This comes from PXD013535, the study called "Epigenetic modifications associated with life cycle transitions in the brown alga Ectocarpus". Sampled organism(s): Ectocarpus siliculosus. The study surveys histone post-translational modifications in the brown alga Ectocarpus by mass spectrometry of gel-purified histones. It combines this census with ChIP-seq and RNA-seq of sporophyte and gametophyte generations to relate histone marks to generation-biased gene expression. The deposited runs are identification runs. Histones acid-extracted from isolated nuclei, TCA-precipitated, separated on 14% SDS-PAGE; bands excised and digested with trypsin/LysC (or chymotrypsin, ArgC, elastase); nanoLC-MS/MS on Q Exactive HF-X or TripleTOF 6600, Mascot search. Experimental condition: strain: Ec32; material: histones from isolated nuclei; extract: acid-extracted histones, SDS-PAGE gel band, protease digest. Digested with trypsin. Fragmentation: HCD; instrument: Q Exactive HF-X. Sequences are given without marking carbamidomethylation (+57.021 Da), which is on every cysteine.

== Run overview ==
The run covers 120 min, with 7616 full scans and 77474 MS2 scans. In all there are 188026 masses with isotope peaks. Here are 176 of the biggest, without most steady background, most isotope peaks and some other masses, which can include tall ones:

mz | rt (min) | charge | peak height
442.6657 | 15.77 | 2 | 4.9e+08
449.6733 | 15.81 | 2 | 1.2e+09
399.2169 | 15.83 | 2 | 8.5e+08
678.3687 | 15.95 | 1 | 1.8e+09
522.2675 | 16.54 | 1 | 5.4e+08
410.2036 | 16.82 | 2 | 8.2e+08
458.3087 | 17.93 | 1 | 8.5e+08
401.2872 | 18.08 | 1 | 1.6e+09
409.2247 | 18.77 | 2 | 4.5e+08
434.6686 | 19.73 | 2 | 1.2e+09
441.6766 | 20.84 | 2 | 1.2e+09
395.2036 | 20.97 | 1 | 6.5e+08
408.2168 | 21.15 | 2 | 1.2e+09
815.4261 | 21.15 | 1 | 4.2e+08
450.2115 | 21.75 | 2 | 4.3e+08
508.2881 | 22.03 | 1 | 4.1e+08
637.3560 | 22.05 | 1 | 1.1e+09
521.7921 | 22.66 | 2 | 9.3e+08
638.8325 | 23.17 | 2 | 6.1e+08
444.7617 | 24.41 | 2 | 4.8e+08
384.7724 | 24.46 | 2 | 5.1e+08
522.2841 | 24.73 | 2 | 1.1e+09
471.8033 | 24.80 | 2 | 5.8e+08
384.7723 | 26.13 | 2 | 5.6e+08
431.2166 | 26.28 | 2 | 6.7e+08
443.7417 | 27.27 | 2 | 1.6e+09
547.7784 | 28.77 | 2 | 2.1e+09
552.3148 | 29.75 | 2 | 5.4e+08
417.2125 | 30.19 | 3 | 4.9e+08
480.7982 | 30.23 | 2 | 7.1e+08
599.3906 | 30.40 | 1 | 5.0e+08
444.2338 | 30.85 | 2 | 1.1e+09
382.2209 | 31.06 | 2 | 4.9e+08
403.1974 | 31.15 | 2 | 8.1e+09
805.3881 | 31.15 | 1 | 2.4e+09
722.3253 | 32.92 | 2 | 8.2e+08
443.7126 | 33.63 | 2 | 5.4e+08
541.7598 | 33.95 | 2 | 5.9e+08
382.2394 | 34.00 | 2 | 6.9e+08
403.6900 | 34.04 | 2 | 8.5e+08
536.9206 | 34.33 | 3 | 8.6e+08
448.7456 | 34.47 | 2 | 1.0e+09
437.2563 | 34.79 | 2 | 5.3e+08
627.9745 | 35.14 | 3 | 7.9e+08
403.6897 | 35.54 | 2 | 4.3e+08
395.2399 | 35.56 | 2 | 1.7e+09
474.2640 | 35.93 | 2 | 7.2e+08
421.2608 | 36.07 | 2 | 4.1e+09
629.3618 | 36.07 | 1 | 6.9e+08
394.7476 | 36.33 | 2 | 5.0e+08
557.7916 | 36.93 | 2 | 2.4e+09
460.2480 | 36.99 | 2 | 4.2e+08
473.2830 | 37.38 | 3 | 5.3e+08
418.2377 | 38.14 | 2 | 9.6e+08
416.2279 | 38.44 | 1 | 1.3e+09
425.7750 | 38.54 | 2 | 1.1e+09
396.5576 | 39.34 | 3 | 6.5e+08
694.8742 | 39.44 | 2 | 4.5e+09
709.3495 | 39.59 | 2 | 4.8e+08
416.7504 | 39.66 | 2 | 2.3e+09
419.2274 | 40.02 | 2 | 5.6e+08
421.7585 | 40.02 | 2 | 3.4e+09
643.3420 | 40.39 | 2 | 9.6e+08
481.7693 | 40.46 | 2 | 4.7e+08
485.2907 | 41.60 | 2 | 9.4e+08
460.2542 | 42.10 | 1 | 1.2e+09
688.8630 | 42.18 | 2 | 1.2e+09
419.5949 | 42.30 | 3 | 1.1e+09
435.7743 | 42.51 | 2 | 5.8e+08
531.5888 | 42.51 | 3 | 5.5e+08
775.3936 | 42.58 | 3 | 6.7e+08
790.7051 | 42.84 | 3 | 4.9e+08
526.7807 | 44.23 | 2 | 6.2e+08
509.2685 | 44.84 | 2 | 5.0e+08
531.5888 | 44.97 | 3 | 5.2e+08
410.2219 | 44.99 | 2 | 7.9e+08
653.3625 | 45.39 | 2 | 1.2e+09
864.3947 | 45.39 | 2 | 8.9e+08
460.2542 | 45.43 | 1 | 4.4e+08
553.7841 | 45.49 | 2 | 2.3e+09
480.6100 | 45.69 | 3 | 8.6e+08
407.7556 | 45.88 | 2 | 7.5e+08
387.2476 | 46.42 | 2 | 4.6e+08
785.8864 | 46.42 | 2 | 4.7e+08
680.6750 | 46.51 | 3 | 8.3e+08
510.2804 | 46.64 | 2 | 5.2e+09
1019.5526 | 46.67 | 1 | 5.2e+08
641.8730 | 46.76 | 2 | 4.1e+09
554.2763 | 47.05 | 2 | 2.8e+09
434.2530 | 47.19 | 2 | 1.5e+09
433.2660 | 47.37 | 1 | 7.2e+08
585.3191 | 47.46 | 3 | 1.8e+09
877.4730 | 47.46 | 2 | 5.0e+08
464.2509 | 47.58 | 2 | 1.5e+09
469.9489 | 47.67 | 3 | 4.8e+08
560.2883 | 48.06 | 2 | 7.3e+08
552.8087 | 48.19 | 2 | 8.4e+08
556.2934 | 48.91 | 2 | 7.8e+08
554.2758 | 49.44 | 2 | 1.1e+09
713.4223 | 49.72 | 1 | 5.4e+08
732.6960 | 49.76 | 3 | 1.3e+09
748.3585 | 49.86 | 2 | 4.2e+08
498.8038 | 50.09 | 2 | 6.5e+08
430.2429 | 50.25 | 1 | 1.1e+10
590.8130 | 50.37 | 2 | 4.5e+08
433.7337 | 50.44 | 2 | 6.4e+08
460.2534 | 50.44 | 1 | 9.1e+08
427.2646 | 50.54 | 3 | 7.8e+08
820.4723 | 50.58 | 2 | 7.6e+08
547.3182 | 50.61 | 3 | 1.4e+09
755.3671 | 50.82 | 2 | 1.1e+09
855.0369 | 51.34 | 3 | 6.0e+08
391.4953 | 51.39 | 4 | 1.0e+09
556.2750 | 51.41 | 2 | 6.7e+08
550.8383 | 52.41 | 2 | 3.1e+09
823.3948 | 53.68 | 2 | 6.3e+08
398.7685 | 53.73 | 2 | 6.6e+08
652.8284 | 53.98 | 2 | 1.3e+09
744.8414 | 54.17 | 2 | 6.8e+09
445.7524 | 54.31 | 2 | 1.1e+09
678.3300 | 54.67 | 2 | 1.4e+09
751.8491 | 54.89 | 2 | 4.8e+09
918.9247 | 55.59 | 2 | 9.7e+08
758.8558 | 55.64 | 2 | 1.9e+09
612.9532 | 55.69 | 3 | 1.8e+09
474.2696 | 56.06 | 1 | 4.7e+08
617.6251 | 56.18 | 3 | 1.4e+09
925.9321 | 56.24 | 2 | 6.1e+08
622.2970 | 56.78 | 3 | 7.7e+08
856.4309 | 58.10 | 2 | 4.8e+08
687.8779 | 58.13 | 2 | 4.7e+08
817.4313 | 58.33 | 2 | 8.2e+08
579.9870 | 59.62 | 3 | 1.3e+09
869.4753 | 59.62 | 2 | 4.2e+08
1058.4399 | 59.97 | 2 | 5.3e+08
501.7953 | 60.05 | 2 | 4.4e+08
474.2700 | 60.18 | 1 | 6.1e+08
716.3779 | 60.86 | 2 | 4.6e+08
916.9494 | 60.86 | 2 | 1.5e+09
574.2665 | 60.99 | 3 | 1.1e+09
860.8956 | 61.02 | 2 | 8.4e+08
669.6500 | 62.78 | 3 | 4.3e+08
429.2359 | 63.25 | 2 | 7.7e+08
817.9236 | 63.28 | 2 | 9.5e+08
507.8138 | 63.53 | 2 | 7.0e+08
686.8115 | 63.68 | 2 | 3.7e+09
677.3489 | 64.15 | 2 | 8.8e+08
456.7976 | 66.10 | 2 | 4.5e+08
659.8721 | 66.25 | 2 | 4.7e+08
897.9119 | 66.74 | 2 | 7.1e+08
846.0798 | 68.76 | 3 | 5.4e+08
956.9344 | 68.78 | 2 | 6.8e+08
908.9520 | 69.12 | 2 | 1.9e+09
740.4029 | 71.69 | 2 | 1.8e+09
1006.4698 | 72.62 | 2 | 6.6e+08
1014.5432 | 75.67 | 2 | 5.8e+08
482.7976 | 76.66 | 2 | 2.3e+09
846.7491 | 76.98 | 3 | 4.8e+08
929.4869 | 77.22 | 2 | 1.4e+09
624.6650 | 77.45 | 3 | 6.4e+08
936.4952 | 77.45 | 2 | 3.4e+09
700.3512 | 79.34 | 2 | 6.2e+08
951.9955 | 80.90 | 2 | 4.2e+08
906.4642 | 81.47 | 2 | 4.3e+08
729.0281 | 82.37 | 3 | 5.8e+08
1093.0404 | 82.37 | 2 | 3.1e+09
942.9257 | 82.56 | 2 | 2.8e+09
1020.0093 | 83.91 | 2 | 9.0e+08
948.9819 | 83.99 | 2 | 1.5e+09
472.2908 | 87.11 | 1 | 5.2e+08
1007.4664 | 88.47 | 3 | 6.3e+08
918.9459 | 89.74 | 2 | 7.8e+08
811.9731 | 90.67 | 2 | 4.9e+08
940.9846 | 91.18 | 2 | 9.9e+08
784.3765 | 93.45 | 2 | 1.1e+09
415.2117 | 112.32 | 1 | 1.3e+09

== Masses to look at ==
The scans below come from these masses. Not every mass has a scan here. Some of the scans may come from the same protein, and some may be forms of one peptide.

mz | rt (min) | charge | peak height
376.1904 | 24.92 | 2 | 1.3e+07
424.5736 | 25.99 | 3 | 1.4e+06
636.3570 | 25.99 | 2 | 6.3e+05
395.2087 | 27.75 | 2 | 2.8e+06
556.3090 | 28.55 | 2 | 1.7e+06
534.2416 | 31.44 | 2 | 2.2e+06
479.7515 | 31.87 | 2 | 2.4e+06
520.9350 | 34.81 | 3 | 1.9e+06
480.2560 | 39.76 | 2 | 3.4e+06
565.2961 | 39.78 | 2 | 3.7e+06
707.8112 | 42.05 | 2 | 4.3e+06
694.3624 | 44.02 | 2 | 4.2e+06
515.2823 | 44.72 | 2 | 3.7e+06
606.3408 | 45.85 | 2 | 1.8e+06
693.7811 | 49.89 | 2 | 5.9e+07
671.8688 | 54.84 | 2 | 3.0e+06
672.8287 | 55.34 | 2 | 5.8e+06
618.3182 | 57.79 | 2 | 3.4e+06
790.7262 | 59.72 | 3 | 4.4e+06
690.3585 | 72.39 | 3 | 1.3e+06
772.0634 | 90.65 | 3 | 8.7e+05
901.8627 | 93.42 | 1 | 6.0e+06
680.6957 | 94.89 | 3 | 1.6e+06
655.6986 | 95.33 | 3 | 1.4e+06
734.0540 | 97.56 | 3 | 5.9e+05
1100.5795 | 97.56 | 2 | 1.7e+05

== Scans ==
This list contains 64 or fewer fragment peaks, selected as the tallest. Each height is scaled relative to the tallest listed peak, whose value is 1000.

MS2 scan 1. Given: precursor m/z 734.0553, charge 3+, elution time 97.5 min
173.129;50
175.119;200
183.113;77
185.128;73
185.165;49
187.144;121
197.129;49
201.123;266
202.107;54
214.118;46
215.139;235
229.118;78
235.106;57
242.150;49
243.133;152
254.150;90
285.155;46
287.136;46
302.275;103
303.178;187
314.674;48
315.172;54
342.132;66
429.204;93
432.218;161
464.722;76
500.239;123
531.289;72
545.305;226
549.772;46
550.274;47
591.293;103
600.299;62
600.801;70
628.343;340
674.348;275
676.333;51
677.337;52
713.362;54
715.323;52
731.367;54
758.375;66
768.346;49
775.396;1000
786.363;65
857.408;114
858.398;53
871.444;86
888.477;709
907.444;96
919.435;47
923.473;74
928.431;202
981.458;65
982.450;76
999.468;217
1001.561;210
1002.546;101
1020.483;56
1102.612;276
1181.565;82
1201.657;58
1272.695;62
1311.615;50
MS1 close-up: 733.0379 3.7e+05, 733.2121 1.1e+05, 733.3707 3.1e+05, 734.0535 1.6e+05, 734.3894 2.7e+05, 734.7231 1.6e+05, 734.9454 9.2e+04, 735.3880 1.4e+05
Fragment annotation: internal VT-CO at 173.129, y1 at 175.119, internal VT-H2O at 183.113, internal VT at 201.123, internal AAA at 214.118, a2 at 215.139, internal AAV at 242.150, b2 at 243.133, internal AAAA at 285.155, internal SAQ at 287.136, y2 at 303.178, y3 at 432.218, y4 at 545.305, y11-NH3++ at 628.343, y5 at 674.348, b7 at 715.323, y6-NH3 at 758.375, b8-H2O at 768.346, y6 at 775.396, b8 at 786.363, b9 at 857.408, y7-NH3 at 871.444, y7 at 888.477, b10 at 928.431, b11-H2O at 981.458, b11-NH3 at 982.450, b11 at 999.468, y8 at 1001.561, y9 at 1102.612, b13-H2O at 1181.565, y10 at 1201.657, y11 at 1272.695
Call: LESAQGEAAAAVTLITELEQR - 99%
Protein: Uncharacterized protein (Esi_0027_0136, D7FUG1)

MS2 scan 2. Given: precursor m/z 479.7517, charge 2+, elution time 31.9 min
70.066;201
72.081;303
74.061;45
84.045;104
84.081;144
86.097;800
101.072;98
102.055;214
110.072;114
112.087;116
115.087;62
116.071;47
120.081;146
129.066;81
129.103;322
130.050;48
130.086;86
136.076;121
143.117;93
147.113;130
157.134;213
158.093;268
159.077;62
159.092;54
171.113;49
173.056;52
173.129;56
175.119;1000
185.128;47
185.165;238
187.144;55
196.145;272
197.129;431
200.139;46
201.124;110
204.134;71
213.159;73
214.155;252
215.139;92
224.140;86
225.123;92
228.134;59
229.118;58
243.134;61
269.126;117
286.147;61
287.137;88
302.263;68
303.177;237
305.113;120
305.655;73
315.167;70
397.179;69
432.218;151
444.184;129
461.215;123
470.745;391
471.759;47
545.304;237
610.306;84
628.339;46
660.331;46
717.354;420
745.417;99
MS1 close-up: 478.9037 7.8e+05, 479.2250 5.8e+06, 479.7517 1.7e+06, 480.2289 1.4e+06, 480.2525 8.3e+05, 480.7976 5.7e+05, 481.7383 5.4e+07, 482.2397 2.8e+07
Fragment annotation: imm. E-H2O at 84.045, imm. L/I at 86.097, a1 at 101.072, imm. E at 102.055, imm. R-NH3 at 112.087, internal IG-CO at 143.117, y1-NH3 at 158.093, internal IG at 171.113, internal GD at 173.056, y1 at 175.119, internal DL-CO at 201.124, a2 at 214.155, internal LE-CO at 215.139, b2-H2O at 224.140, b2-NH3 at 225.123, internal DL at 229.118, internal LE at 243.134, y2 at 303.177, y3 at 432.218, parent-H2O++ at 470.745, y4 at 545.304, y5 at 660.331, y6 at 717.354
Call: QIGDLEQR - 98%
Protein: Uncharacterized protein (Esi_0027_0136, D7FUG1)

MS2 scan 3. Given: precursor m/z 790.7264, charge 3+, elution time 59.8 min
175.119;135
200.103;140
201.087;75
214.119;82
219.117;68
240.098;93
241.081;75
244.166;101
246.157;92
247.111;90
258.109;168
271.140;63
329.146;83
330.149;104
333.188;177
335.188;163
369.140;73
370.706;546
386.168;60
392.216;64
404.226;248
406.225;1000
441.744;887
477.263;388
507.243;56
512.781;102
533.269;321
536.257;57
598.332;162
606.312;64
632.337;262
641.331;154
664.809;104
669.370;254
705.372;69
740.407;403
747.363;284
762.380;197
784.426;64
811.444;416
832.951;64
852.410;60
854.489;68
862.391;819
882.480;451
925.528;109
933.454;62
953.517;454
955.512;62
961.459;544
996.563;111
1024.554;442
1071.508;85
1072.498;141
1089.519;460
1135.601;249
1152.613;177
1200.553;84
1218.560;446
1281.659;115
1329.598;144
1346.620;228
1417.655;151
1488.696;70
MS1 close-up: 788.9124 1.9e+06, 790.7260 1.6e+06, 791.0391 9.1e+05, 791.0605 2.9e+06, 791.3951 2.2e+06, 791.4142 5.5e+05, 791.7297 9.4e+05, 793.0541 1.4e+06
Fragment annotation: y1 at 175.119, internal AQ at 200.103, internal AE at 201.087, internal AAA at 214.119, internal QE-H2O at 240.098, y2 at 246.157, internal QE at 258.109, internal AAQ at 271.140, internal AQE at 329.146, y3 at 333.188, b7++ at 335.188, b8++ at 370.706, internal QEQ at 386.168, y4 at 404.226, b9++ at 406.225, b10++ at 441.744, b11++ at 477.263, b12++ at 512.781, y5 at 533.269, y10-H2O++ at 536.257, b6 at 598.332, y6 at 632.337, b14++ at 641.331, y12-H2O++ at 664.809, b7 at 669.370, b8 at 740.407, y7 at 747.363, b9 at 811.444, a10 at 854.489, y8 at 862.391, b10 at 882.480, a11 at 925.528, b11 at 953.517, y9 at 961.459, a12 at 996.563, b12 at 1024.554, y10-H2O at 1071.508, y10-NH3 at 1072.498, y10 at 1089.519, b13 at 1152.613, y11-H2O at 1200.553, y11 at 1218.560, b14 at 1281.659, y12-NH3 at 1329.598, y12 at 1346.620, y13 at 1417.655, y14 at 1488.696
Call: RAEGAIAAAAAAQEQVDDVEASAR - 99%
Protein: Uncharacterized protein (Esi_0027_0136, D7FUG1)

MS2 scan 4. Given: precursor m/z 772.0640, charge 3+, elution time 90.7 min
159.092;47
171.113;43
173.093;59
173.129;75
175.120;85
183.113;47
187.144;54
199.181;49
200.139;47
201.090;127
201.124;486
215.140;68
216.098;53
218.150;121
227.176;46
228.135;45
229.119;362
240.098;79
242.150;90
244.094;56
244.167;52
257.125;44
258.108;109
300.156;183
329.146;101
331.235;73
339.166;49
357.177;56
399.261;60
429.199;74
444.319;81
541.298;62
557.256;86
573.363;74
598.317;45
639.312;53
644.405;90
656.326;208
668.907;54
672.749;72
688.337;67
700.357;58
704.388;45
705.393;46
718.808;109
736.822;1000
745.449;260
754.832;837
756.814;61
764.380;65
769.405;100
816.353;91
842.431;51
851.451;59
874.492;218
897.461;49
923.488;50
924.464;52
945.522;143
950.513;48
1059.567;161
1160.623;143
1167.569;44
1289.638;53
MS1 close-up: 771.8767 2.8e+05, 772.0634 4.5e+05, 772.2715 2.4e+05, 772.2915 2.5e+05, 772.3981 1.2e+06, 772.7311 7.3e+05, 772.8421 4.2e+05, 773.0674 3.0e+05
Fragment annotation: internal TA at 173.093, internal LL-CO at 199.181, y2-H2O at 200.139, a2 at 201.124, internal TN at 216.098, y2 at 218.150, internal LL at 227.176, internal QV at 228.135, b2 at 229.119, internal EQ-H2O at 240.098, internal LQ at 242.150, internal QQ at 257.125, internal EQ at 258.108, b3 at 300.156, internal AEQ at 329.146, y3 at 331.235, internal EQV-H2O at 339.166, internal EQV at 357.177, b4 at 429.199, y4 at 444.319, b5 at 557.256, y5 at 573.363, y6 at 644.405, b6 at 656.326, y13-H2O++ at 700.357, y7 at 745.449, y14-H2O++ at 764.380, b7 at 769.405, y8 at 874.492, b8 at 897.461, y9 at 945.522, y10 at 1059.567, y11 at 1160.623, y12 at 1289.638
Call: DLAEQVLQQETNAETAELLAK - 99%
Protein: Uncharacterized protein (Esi_0027_0136, D7FUG1)

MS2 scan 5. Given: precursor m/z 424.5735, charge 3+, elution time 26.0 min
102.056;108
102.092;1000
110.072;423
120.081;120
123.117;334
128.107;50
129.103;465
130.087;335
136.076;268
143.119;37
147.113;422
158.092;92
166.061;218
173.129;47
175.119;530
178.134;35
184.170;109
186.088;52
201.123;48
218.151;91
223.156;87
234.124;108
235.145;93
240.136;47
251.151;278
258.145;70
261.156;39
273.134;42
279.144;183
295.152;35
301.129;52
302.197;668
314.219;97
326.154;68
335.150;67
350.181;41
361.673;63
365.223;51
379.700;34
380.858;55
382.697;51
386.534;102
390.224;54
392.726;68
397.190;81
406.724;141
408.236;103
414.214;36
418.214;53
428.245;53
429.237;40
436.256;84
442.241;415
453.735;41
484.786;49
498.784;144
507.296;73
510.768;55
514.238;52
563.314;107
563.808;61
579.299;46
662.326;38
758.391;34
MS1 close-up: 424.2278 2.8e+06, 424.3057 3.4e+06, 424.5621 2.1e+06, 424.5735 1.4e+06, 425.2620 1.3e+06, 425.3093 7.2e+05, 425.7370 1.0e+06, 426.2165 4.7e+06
Fragment annotation: imm. E at 102.056, y1-H2O at 129.103, y1-NH3 at 130.087, y1 at 147.113, y2-H2O at 258.145, b4++ at 279.144, b6++ at 350.181, b7++ at 406.724, b8++ at 442.241, b9++ at 498.784
Call: RREDAALALEK - 99%
Protein: Uncharacterized protein (Esi_0027_0136, D7FUG1)
Further peaks fit a co-eluting peptide: IHYVNHAAFAK [z=3] - y2 at 218.151, b2 at 251.151, b3 at 414.214, y4 at 436.256, y5 at 507.296, y7 at 758.391

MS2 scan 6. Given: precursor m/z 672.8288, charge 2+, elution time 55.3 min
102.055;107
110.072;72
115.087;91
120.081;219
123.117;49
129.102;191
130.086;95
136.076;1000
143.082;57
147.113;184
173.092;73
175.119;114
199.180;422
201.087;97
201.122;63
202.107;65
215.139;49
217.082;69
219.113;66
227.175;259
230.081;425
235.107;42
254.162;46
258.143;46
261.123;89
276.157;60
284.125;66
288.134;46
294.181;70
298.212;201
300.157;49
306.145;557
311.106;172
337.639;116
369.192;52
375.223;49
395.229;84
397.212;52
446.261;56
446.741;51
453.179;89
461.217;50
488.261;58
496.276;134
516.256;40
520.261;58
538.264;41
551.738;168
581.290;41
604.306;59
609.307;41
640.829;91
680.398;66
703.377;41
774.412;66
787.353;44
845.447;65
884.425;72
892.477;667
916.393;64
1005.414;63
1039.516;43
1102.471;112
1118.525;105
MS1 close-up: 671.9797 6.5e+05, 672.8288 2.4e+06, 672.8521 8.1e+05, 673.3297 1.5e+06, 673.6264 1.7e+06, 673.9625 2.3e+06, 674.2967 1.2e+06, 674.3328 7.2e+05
Fragment annotation: no assignments
Call: not identified

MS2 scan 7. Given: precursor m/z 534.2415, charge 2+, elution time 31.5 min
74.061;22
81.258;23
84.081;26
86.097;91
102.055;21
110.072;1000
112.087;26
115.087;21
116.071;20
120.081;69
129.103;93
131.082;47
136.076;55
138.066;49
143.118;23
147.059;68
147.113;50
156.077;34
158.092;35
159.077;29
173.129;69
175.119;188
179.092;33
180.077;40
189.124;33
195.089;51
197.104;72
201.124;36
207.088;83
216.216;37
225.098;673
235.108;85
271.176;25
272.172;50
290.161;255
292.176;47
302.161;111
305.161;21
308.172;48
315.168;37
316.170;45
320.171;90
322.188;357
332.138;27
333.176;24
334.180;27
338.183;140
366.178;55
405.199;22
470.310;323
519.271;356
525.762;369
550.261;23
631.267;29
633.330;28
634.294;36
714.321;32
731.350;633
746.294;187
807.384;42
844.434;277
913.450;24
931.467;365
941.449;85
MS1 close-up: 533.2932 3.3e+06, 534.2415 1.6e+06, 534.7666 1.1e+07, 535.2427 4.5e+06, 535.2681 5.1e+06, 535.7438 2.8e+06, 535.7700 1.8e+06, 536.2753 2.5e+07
Fragment annotation: imm. T at 74.061, imm. R-NH3 at 112.087, a1 at 116.071, imm. F at 120.081, y1-NH3 at 158.092, y1 at 175.119, y2-NH3 at 305.161, y2 at 322.188, y6++ at 405.199, b5 at 631.267, b6 at 746.294
Call: [Acetyl]-TDRTDDFR - 90%
Protein: Soluble NSF Attachment Protein (SNAP) Receptor (SNARE) (SNR19, D8LIS8)

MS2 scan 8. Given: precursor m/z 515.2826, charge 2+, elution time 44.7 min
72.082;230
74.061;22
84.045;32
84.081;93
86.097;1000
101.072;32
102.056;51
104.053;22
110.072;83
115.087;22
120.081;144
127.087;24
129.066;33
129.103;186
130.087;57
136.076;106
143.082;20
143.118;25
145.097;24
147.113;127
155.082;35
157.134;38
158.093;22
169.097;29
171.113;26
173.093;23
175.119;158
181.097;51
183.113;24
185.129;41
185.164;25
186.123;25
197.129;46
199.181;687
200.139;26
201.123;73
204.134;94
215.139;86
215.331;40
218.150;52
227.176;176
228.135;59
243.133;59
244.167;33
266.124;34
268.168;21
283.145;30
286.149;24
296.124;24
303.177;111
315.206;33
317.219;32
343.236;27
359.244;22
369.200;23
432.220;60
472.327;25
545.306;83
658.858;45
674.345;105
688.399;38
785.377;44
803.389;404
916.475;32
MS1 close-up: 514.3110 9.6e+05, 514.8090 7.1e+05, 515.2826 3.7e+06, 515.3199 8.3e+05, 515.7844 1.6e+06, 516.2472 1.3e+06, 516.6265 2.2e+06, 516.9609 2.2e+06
Fragment annotation: imm. E-H2O at 84.045, imm. L/I at 86.097, imm. Q at 101.072, imm. E at 102.056, y1-NH3 at 158.093, y1 at 175.119, a2 at 199.181, internal IE-CO at 215.139, b2 at 227.176, internal IE at 243.133, y2-NH3 at 286.149, y2 at 303.177, y3 at 432.220, y4 at 545.306, y5 at 674.345, y6-H2O at 785.377, y6 at 803.389, y7 at 916.475
Call: LIEELEQR - 98%
Protein: Uncharacterized protein (Esi_0027_0136, D7FUG1)

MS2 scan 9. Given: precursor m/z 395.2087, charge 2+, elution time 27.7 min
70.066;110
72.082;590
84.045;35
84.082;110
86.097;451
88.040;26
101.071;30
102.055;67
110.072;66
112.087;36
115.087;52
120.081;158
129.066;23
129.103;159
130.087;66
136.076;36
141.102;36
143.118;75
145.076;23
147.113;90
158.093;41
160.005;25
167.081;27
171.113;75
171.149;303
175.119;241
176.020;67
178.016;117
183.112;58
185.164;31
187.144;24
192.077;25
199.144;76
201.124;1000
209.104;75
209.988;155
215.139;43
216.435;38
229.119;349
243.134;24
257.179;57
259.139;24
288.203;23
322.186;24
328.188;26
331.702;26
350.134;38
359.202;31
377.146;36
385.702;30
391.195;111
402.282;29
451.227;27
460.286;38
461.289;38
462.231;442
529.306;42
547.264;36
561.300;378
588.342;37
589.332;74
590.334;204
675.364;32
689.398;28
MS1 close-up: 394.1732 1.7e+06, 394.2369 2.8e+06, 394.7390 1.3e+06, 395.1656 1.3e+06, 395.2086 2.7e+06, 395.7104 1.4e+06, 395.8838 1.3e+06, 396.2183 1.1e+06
Fragment annotation: no assignments
Call: unassigned

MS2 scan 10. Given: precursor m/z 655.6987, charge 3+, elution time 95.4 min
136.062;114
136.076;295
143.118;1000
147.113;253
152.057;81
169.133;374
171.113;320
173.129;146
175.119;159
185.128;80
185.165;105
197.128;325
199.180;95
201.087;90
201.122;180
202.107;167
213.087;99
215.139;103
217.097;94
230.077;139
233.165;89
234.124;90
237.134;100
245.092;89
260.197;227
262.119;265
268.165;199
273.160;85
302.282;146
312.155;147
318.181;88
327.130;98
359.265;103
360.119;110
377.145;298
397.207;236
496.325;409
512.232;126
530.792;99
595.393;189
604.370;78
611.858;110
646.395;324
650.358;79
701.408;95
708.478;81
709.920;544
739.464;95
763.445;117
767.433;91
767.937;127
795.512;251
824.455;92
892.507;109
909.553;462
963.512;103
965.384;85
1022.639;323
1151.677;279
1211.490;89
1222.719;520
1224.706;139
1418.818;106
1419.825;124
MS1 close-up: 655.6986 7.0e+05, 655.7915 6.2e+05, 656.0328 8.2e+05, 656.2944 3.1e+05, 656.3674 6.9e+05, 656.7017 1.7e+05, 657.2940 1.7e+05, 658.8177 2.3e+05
Fragment annotation: a2 at 143.118, y1 at 147.113, internal PV-CO at 169.133, b2 at 171.113, internal SL-CO at 173.129, internal PV at 197.128, internal AE at 201.087, internal SL at 201.122, internal DP at 213.087, internal ND at 230.077, internal FN-CO at 234.124, internal VH at 237.134, y2 at 260.197, internal FN at 262.119, internal PVA at 268.165, internal DPV at 312.155, b3 at 318.181, internal NDP at 327.130, y3 at 359.265, internal FND at 377.145, internal PVAE at 397.207, y4 at 496.325, y5 at 595.393, y11++ at 611.858, y13-NH3++ at 701.408, y6 at 708.478, y13++ at 709.920, y14++ at 767.433, y14++ isotope at 767.937, y7 at 795.512, y15++ at 824.455, y8 at 909.553, y9 at 1022.639, y10 at 1151.677, y11 at 1222.719
Call: GLFNDPVAEINSLVHVIK - 99%
Protein: Soluble NSF Attachment Protein (SNAP) Receptor (SNARE) (SNR19, D8LIS8)

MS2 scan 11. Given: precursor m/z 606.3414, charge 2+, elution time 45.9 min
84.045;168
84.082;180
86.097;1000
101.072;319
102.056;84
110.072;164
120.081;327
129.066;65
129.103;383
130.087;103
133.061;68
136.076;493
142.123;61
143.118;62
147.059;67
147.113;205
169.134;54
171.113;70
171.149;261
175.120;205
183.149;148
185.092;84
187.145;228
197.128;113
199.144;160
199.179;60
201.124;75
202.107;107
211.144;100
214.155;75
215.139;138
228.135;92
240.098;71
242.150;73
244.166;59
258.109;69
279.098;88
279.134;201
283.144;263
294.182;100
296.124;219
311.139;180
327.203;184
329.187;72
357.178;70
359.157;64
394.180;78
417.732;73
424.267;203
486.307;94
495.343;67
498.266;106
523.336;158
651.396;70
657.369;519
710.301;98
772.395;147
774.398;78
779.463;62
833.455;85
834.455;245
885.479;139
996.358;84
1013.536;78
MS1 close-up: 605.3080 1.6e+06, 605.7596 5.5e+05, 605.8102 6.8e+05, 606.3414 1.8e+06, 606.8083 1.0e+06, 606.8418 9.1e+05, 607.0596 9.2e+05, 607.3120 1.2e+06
Fragment annotation: imm. Q-NH3 at 84.045, imm. L/I at 86.097, imm. Q at 101.072, a2 at 171.149, y1 at 175.120, b2 at 199.144, b3 at 327.203, y6++ at 329.187, internal QLD at 357.178, y9-H2O++ at 498.266, y6 at 657.369, y7 at 772.395, y8 at 885.479, y9 at 1013.536
Call: VVQLDPASVQR - 99%
Protein: AP-1 complex subunit gamma (CPC12, D7FHP4)

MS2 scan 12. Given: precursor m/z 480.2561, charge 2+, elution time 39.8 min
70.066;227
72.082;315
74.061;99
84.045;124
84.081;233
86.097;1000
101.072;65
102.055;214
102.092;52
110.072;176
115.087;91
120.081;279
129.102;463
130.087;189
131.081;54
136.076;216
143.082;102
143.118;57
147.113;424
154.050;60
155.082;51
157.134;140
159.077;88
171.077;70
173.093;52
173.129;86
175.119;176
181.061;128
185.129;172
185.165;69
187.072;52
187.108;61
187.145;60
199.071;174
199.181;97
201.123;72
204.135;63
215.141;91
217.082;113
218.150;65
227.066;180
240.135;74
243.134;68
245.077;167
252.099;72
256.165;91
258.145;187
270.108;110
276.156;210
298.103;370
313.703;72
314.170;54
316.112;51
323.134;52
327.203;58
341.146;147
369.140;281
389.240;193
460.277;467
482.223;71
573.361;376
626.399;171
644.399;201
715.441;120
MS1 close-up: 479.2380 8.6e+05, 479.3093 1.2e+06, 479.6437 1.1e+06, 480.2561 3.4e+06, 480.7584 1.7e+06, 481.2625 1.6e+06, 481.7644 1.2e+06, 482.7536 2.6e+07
Fragment annotation: imm. E-H2O at 84.045, imm. K-NH3 at 84.081, imm. L/I at 86.097, a1 at 102.055, internal AA-CO at 115.087, y1-H2O at 129.102, y1-NH3 at 130.087, internal AA at 143.082, y1 at 147.113, internal AL-CO at 157.134, internal DA-CO at 159.077, internal AL at 185.129, internal DA at 187.072, internal LE-CO at 215.141, a2 at 217.082, b2-H2O at 227.066, internal LE at 243.134, b2 at 245.077, internal AAL at 256.165, y2-H2O at 258.145, y2 at 276.156, b3-H2O at 298.103, internal ALE at 314.170, b3 at 316.112, internal AALA at 327.203, b4-H2O at 369.140, y3 at 389.240, y4 at 460.277, b5-H2O at 482.223, y5 at 573.361, y6 at 644.399, y7 at 715.441
Call: EDAALALEK - 99%
Protein: Uncharacterized protein (Esi_0027_0136, D7FUG1)

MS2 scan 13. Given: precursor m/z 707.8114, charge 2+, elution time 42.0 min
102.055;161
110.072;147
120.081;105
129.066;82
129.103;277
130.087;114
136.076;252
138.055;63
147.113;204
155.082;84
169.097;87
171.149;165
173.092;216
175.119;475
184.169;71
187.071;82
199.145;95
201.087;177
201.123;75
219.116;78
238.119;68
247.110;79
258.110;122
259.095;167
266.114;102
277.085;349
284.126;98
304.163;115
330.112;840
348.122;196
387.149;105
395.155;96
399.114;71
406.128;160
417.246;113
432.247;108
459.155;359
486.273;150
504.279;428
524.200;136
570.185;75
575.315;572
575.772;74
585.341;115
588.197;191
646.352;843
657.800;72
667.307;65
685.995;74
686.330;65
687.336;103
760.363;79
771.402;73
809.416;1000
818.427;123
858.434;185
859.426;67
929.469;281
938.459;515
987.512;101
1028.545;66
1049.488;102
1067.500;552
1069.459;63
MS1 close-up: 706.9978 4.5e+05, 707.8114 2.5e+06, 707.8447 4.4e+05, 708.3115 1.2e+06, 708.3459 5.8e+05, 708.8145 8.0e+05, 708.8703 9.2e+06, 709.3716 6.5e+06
Fragment annotation: a1 at 102.055, imm. Y at 136.076, a2 at 173.092, y1 at 175.119, b2 at 201.087, internal SL at 201.123, internal M[Oxidation]E at 277.085, b3-CH4SO at 284.126, y2 at 304.163, b3-H2O at 330.112, b3 at 348.122, internal M[Oxidation]EE at 406.128, y3 at 417.246, b4-H2O at 459.155, y4 at 504.279, y5 at 575.315, b5-H2O at 588.197, y6 at 646.352, y7 at 809.416, y8 at 938.459, y9-H2O at 1049.488, y9 at 1067.500
Call: EAM[Oxidation]EEYAASLER - 99%
Protein: Uncharacterized protein (Esi_0027_0136, D7FUG1)

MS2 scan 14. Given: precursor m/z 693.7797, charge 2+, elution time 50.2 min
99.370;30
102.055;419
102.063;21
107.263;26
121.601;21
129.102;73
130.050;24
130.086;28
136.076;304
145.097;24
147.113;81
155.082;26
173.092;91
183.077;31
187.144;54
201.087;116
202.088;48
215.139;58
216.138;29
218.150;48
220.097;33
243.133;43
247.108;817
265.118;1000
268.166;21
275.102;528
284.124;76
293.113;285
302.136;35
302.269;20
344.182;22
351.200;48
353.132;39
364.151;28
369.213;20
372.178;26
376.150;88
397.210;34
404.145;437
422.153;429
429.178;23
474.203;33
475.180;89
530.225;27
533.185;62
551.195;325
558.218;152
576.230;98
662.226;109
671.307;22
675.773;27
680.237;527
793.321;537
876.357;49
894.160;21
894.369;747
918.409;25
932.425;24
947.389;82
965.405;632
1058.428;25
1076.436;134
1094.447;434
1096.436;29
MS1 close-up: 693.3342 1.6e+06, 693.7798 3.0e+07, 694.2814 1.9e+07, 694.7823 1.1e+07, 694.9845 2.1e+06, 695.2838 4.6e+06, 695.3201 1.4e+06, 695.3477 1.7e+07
Fragment annotation: no assignments
Call: unknown

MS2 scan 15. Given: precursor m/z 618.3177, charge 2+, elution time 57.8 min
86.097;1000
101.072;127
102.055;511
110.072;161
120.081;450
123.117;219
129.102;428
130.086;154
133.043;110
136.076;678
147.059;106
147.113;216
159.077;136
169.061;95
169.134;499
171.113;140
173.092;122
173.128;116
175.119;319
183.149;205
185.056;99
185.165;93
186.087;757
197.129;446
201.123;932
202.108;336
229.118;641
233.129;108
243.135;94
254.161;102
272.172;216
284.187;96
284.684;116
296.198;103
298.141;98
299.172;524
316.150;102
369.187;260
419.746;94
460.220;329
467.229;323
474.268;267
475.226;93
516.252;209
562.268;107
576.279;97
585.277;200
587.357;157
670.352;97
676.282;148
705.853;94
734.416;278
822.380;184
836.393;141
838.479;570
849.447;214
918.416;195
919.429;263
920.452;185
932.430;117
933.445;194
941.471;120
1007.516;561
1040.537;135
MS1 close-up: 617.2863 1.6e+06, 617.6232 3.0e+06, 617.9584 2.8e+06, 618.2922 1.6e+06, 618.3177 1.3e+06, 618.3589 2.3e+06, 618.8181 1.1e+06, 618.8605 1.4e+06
Fragment annotation: imm. L/I at 86.097, imm. E at 102.055, imm. F at 120.081, y1 at 175.119, a2 at 201.123, b2 at 229.118, b3-H2O at 298.141, b3 at 316.150, y4 at 474.268, y5 at 587.357, y6 at 734.416, y7 at 849.447, y9 at 1007.516
Call: VESADFLAVER - 99%
Protein: Uncharacterized protein (Esi_0027_0136, D7FUG1)

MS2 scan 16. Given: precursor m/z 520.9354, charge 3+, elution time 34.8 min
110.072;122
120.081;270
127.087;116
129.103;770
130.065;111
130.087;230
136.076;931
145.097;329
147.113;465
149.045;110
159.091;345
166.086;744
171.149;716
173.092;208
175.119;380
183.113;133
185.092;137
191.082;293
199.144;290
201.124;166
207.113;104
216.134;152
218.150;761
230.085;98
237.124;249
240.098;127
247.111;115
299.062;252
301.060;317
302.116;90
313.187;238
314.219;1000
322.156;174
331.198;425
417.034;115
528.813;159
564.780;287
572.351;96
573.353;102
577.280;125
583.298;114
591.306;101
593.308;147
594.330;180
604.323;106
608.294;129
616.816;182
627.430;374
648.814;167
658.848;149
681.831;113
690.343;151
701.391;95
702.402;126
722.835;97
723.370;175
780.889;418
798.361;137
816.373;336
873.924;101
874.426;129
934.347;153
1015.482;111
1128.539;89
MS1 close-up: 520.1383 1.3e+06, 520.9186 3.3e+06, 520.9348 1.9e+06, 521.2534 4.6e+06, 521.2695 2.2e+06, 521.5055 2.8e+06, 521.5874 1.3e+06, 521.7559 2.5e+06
Fragment annotation: imm. F at 120.081, y1-H2O at 129.103, y1-NH3 at 130.087, y1 at 147.113, a2 at 171.149, b2 at 199.144, y2-H2O at 216.134, y3-H2O at 313.187, y3 at 331.198, y11++ at 564.780, y12++ at 608.294, y13++ at 681.831, y8-H2O at 798.361, y8 at 816.373
Call: VVFSPSKPDASDPSK - 90%
Protein: AP-1 complex subunit gamma (CPC12, D7FHP4)

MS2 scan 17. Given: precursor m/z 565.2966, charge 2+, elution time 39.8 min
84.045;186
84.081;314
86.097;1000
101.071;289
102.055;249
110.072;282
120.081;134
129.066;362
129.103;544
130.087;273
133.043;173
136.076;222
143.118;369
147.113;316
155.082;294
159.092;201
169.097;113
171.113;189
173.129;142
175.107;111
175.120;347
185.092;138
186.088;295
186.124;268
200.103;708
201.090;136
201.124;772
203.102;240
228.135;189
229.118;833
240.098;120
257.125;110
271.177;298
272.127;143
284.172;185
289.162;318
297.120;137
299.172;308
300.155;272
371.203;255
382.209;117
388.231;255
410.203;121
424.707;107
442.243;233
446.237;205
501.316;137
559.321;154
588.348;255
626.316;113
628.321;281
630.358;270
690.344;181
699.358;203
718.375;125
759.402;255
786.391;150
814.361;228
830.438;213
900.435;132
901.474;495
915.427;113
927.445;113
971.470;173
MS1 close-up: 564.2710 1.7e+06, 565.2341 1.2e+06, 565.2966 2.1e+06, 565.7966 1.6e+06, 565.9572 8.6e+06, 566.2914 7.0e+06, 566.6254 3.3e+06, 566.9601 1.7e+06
Fragment annotation: imm. E-H2O at 84.045, imm. L/I at 86.097, imm. E at 102.055, y1 at 175.120, a2 at 201.124, b2 at 229.118, b3 at 300.155, y7-H2O++ at 371.203, y4 at 446.237, y5 at 559.321, y6 at 630.358, y7 at 759.402, y8 at 830.438, y9 at 901.474
Call: VEAAEALAAER - 99%
Protein: Uncharacterized protein (Esi_0027_0136, D7FUG1)

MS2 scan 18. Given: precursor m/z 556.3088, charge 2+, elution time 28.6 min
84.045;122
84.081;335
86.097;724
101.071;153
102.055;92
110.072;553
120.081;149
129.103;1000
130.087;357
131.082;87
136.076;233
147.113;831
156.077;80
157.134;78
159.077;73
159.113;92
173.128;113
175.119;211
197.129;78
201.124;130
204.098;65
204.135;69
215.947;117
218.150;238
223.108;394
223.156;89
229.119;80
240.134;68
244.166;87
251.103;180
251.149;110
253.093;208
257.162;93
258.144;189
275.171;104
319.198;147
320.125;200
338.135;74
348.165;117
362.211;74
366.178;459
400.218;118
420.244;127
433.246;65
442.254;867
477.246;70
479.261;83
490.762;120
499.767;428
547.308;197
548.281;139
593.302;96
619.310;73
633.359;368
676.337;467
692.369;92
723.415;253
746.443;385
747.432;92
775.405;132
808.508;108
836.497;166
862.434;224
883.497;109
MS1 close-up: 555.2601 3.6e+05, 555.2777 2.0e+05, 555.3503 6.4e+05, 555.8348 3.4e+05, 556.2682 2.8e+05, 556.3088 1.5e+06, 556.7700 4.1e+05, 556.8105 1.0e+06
Fragment annotation: imm. K-NH3 at 84.081, imm. L/I at 86.097, imm. H at 110.072, y1-H2O at 129.103, y1-NH3 at 130.087, y1 at 147.113, a2 at 201.124, y2 at 218.150, internal HL-CO at 223.156, b2 at 229.119, internal HL at 251.149, internal DH at 253.093, y3 at 319.198, b3-H2O at 348.165, b3 at 366.178, y4 at 420.244, y8-H2O++ at 433.246, y8++ at 442.254, b4 at 479.261, y9-H2O++ at 490.762, y9++ at 499.767, parent-H2O++ at 547.308, b5 at 593.302, y6 at 633.359, b6 at 692.369, y7 at 746.443, b7-H2O at 775.405, y8 at 883.497
Call: IDHLNVTTAK - 99%
Protein: Uncharacterized protein (Esi_0027_0136, D7FUG1)
Further peaks fit a co-eluting peptide: SYSVGAATGGSR [z=2] - y1 at 175.119, b2 at 251.103, b3 at 338.135, y5 at 477.246, y6 at 548.281, y8 at 676.337, y10 at 862.434

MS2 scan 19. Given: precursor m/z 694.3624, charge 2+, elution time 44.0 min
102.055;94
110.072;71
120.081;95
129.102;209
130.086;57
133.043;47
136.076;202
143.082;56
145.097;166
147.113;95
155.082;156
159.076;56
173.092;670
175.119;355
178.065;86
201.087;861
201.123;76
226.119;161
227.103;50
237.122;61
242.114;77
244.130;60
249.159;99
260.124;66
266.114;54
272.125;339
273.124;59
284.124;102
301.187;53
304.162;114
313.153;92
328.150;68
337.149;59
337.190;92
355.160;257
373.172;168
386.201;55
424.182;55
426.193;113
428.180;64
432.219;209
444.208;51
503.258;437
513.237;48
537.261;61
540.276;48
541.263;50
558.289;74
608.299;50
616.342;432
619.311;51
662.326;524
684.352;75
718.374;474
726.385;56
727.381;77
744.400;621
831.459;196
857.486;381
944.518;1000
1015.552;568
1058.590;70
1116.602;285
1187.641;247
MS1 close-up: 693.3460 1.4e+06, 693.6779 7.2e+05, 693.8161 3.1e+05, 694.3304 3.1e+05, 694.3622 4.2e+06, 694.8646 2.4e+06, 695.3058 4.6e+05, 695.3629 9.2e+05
Fragment annotation: imm. E at 102.055, internal AS at 159.076, a2 at 173.092, y1 at 175.119, b2 at 201.087, internal SL at 201.123, a3 at 244.130, b3 at 272.125, y2 at 304.162, b4-H2O at 355.160, b4 at 373.172, y3 at 432.219, b5 at 444.208, y4 at 503.258, b6-H2O at 513.237, y5 at 616.342, y6-H2O at 726.385, y6-NH3 at 727.381, y6 at 744.400, y7 at 857.486, y8 at 944.518, y9 at 1015.552, y10 at 1116.602, y11 at 1187.641
Call: AEATASLQLAQER - 99%
Protein: Uncharacterized protein (Esi_0027_0136, D7FUG1)
Further peaks fit a co-eluting peptide: TASANIIPSSTGAAK [z=2] - y1 at 147.113, b3 at 260.124, b6 at 558.289, y8 at 718.374, y9 at 831.459, y11 at 1058.590

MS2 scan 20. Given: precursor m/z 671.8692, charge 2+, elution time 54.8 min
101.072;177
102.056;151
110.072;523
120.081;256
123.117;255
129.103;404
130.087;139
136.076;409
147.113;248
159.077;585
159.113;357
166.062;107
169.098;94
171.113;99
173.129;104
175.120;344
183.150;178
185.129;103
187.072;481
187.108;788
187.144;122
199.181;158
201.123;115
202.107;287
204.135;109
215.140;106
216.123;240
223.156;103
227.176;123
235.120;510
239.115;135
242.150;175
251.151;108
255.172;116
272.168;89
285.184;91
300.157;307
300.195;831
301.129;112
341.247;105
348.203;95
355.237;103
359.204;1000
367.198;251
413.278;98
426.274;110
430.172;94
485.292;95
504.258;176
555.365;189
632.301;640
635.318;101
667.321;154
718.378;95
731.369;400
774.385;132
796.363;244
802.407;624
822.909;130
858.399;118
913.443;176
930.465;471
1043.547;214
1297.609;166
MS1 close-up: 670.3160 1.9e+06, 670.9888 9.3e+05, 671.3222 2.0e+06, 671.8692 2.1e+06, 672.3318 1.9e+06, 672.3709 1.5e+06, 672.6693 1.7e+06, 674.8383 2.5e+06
Fragment annotation: imm. Q at 101.072, a2 at 159.113, b2-H2O at 169.098, y1 at 175.120, b2 at 187.108, b3 at 300.195, internal LLQ at 355.237, y3 at 359.204, b4 at 413.278, internal LLQA at 426.274, y6 at 632.301, y7 at 731.369, y8 at 802.407, y9-NH3 at 913.443, y9 at 930.465, y10 at 1043.547
Call: SVLLQAVGTDPSR - 99%
Protein: Ran binding protein 4-like protein (Esi_0002_0329, D7FQF7)

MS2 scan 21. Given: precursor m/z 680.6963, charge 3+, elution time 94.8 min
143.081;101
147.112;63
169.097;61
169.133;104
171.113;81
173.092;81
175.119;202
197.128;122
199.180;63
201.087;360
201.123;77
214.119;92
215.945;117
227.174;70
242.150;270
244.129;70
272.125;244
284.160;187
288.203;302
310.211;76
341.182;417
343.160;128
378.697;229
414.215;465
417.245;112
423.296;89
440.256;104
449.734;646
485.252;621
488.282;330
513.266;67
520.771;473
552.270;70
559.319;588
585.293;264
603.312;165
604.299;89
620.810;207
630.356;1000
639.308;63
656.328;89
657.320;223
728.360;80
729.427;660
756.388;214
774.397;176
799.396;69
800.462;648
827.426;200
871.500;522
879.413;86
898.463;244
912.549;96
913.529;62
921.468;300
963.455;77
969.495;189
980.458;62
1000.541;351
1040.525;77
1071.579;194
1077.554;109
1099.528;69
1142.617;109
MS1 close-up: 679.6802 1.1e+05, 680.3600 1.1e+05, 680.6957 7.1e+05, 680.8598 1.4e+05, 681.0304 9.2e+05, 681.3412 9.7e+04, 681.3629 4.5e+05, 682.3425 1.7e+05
Fragment annotation: internal AA at 143.081, internal AV at 171.113, internal AE-CO at 173.092, y1 at 175.119, internal AE at 201.087, internal AAA at 214.119, b2 at 242.150, internal AAE at 272.125, y2 at 288.203, internal AAAE at 343.160, y3 at 417.245, y4 at 488.282, y5 at 559.319, y6 at 630.356, b7-H2O at 639.308, b7 at 657.320, y7 at 729.427, b8 at 756.388, y8 at 800.462, b9 at 827.426, y9 at 871.500, b10 at 898.463, b11 at 969.495, y10 at 1000.541, y11 at 1071.579, y12 at 1142.617
Call: IQGAESAVAAAAEAAVAAAELR - 99%
Protein: Uncharacterized protein (Esi_0027_0136, D7FUG1)

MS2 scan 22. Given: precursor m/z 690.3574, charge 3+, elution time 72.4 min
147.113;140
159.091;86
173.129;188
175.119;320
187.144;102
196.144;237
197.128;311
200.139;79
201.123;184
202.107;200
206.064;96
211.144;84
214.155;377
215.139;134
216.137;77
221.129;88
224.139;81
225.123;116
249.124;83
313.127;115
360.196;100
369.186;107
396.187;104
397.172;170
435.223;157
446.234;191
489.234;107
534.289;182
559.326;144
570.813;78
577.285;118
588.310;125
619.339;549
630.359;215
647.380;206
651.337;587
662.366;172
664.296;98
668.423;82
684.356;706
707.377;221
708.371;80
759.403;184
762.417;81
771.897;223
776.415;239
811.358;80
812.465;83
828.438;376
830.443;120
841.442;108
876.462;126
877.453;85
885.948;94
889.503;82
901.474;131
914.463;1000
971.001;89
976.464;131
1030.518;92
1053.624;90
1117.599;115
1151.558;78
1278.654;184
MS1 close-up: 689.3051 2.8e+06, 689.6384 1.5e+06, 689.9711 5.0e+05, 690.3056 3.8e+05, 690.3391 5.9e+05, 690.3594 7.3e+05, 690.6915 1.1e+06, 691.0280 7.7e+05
Compared with scan 17, this peptide measures about 939.47 Da heavier. Shared peaks include scan 17's y1, y4, y5, y6, y7, y8 and y9.
Fragment annotation: y1 at 175.119, a2 at 214.155, b2-H2O at 224.139, b2-NH3 at 225.123, b4-H2O at 396.187, b4-NH3 at 397.172, y4 at 446.234, y5 at 559.326, y6 at 630.359, parent-H2O+++ at 684.356, y13++ at 707.377, y7 at 759.403, y14++ at 771.897, y15++ at 828.438, y8 at 830.443, y16++ at 885.948, y9 at 901.474, y17++ at 914.463, y18++ at 971.001, y10 at 1030.518, b10-NH3 at 1151.558
Call: QIGDLEQRVEAAEALAAER - 99%
Protein: Uncharacterized protein (Esi_0027_0136, D7FUG1)

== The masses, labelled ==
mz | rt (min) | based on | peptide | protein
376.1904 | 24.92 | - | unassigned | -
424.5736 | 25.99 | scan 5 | RREDAALALEK | Uncharacterized protein (D7FUG1)
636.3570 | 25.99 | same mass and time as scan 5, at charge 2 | RREDAALALEK | Uncharacterized protein (D7FUG1)
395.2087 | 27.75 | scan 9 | unassigned | -
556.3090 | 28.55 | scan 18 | IDHLNVTTAK | Uncharacterized protein (D7FUG1)
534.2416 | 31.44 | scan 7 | [Acetyl]-TDRTDDFR | SNR19
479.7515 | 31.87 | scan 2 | QIGDLEQR | Uncharacterized protein (D7FUG1)
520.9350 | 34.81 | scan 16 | VVFSPSKPDASDPSK | CPC12
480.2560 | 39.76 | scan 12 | EDAALALEK | Uncharacterized protein (D7FUG1)
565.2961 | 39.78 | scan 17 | VEAAEALAAER | Uncharacterized protein (D7FUG1)
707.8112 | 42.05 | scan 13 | EAM[Oxidation]EEYAASLER | Uncharacterized protein (D7FUG1)
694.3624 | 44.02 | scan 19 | AEATASLQLAQER | Uncharacterized protein (D7FUG1)
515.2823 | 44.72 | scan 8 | LIEELEQR | Uncharacterized protein (D7FUG1)
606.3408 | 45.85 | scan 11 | VVQLDPASVQR | CPC12
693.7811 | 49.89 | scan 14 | unassigned | -
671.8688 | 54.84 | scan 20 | SVLLQAVGTDPSR | Ran binding protein 4-like protein (D7FQF7)
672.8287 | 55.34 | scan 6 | unassigned | -
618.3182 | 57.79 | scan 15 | VESADFLAVER | Uncharacterized protein (D7FUG1)
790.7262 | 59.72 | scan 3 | RAEGAIAAAAAAQEQVDDVEASAR | Uncharacterized protein (D7FUG1)
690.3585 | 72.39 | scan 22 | QIGDLEQRVEAAEALAAER | Uncharacterized protein (D7FUG1)
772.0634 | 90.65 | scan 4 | DLAEQVLQQETNAETAELLAK | Uncharacterized protein (D7FUG1)
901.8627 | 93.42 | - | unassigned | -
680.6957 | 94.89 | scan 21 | IQGAESAVAAAAEAAVAAAELR | Uncharacterized protein (D7FUG1)
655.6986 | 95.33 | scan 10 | GLFNDPVAEINSLVHVIK | SNR19
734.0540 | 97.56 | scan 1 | LESAQGEAAAAVTLITELEQR | Uncharacterized protein (D7FUG1)
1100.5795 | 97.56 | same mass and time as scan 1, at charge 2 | LESAQGEAAAAVTLITELEQR | Uncharacterized protein (D7FUG1)

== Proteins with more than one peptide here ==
- Scans 1, 2, 3, 4, 5, 8, 12, 13, 15, 17, 18, 19, 21 and 22: 14 peptides of Uncharacterized protein (Esi_0027_0136, D7FUG1). These scans cover residues 53-73, 97-118, 593-600, 985-1024, 1028-1056, 1066-1089, 1114-1126, 1140-1151 and 1165-1175 of its 1218 residues.
- Scans 7 and 10: 2 peptides of Soluble NSF Attachment Protein (SNAP) Receptor (SNARE) (SNR19, D8LIS8). These scans cover residues 2-9 and 83-100 of its 375 residues.
- Scans 11 and 16: 2 peptides of AP-1 complex subunit gamma (CPC12, D7FHP4). These scans cover residues 334-344 and 782-796 of its 888 residues.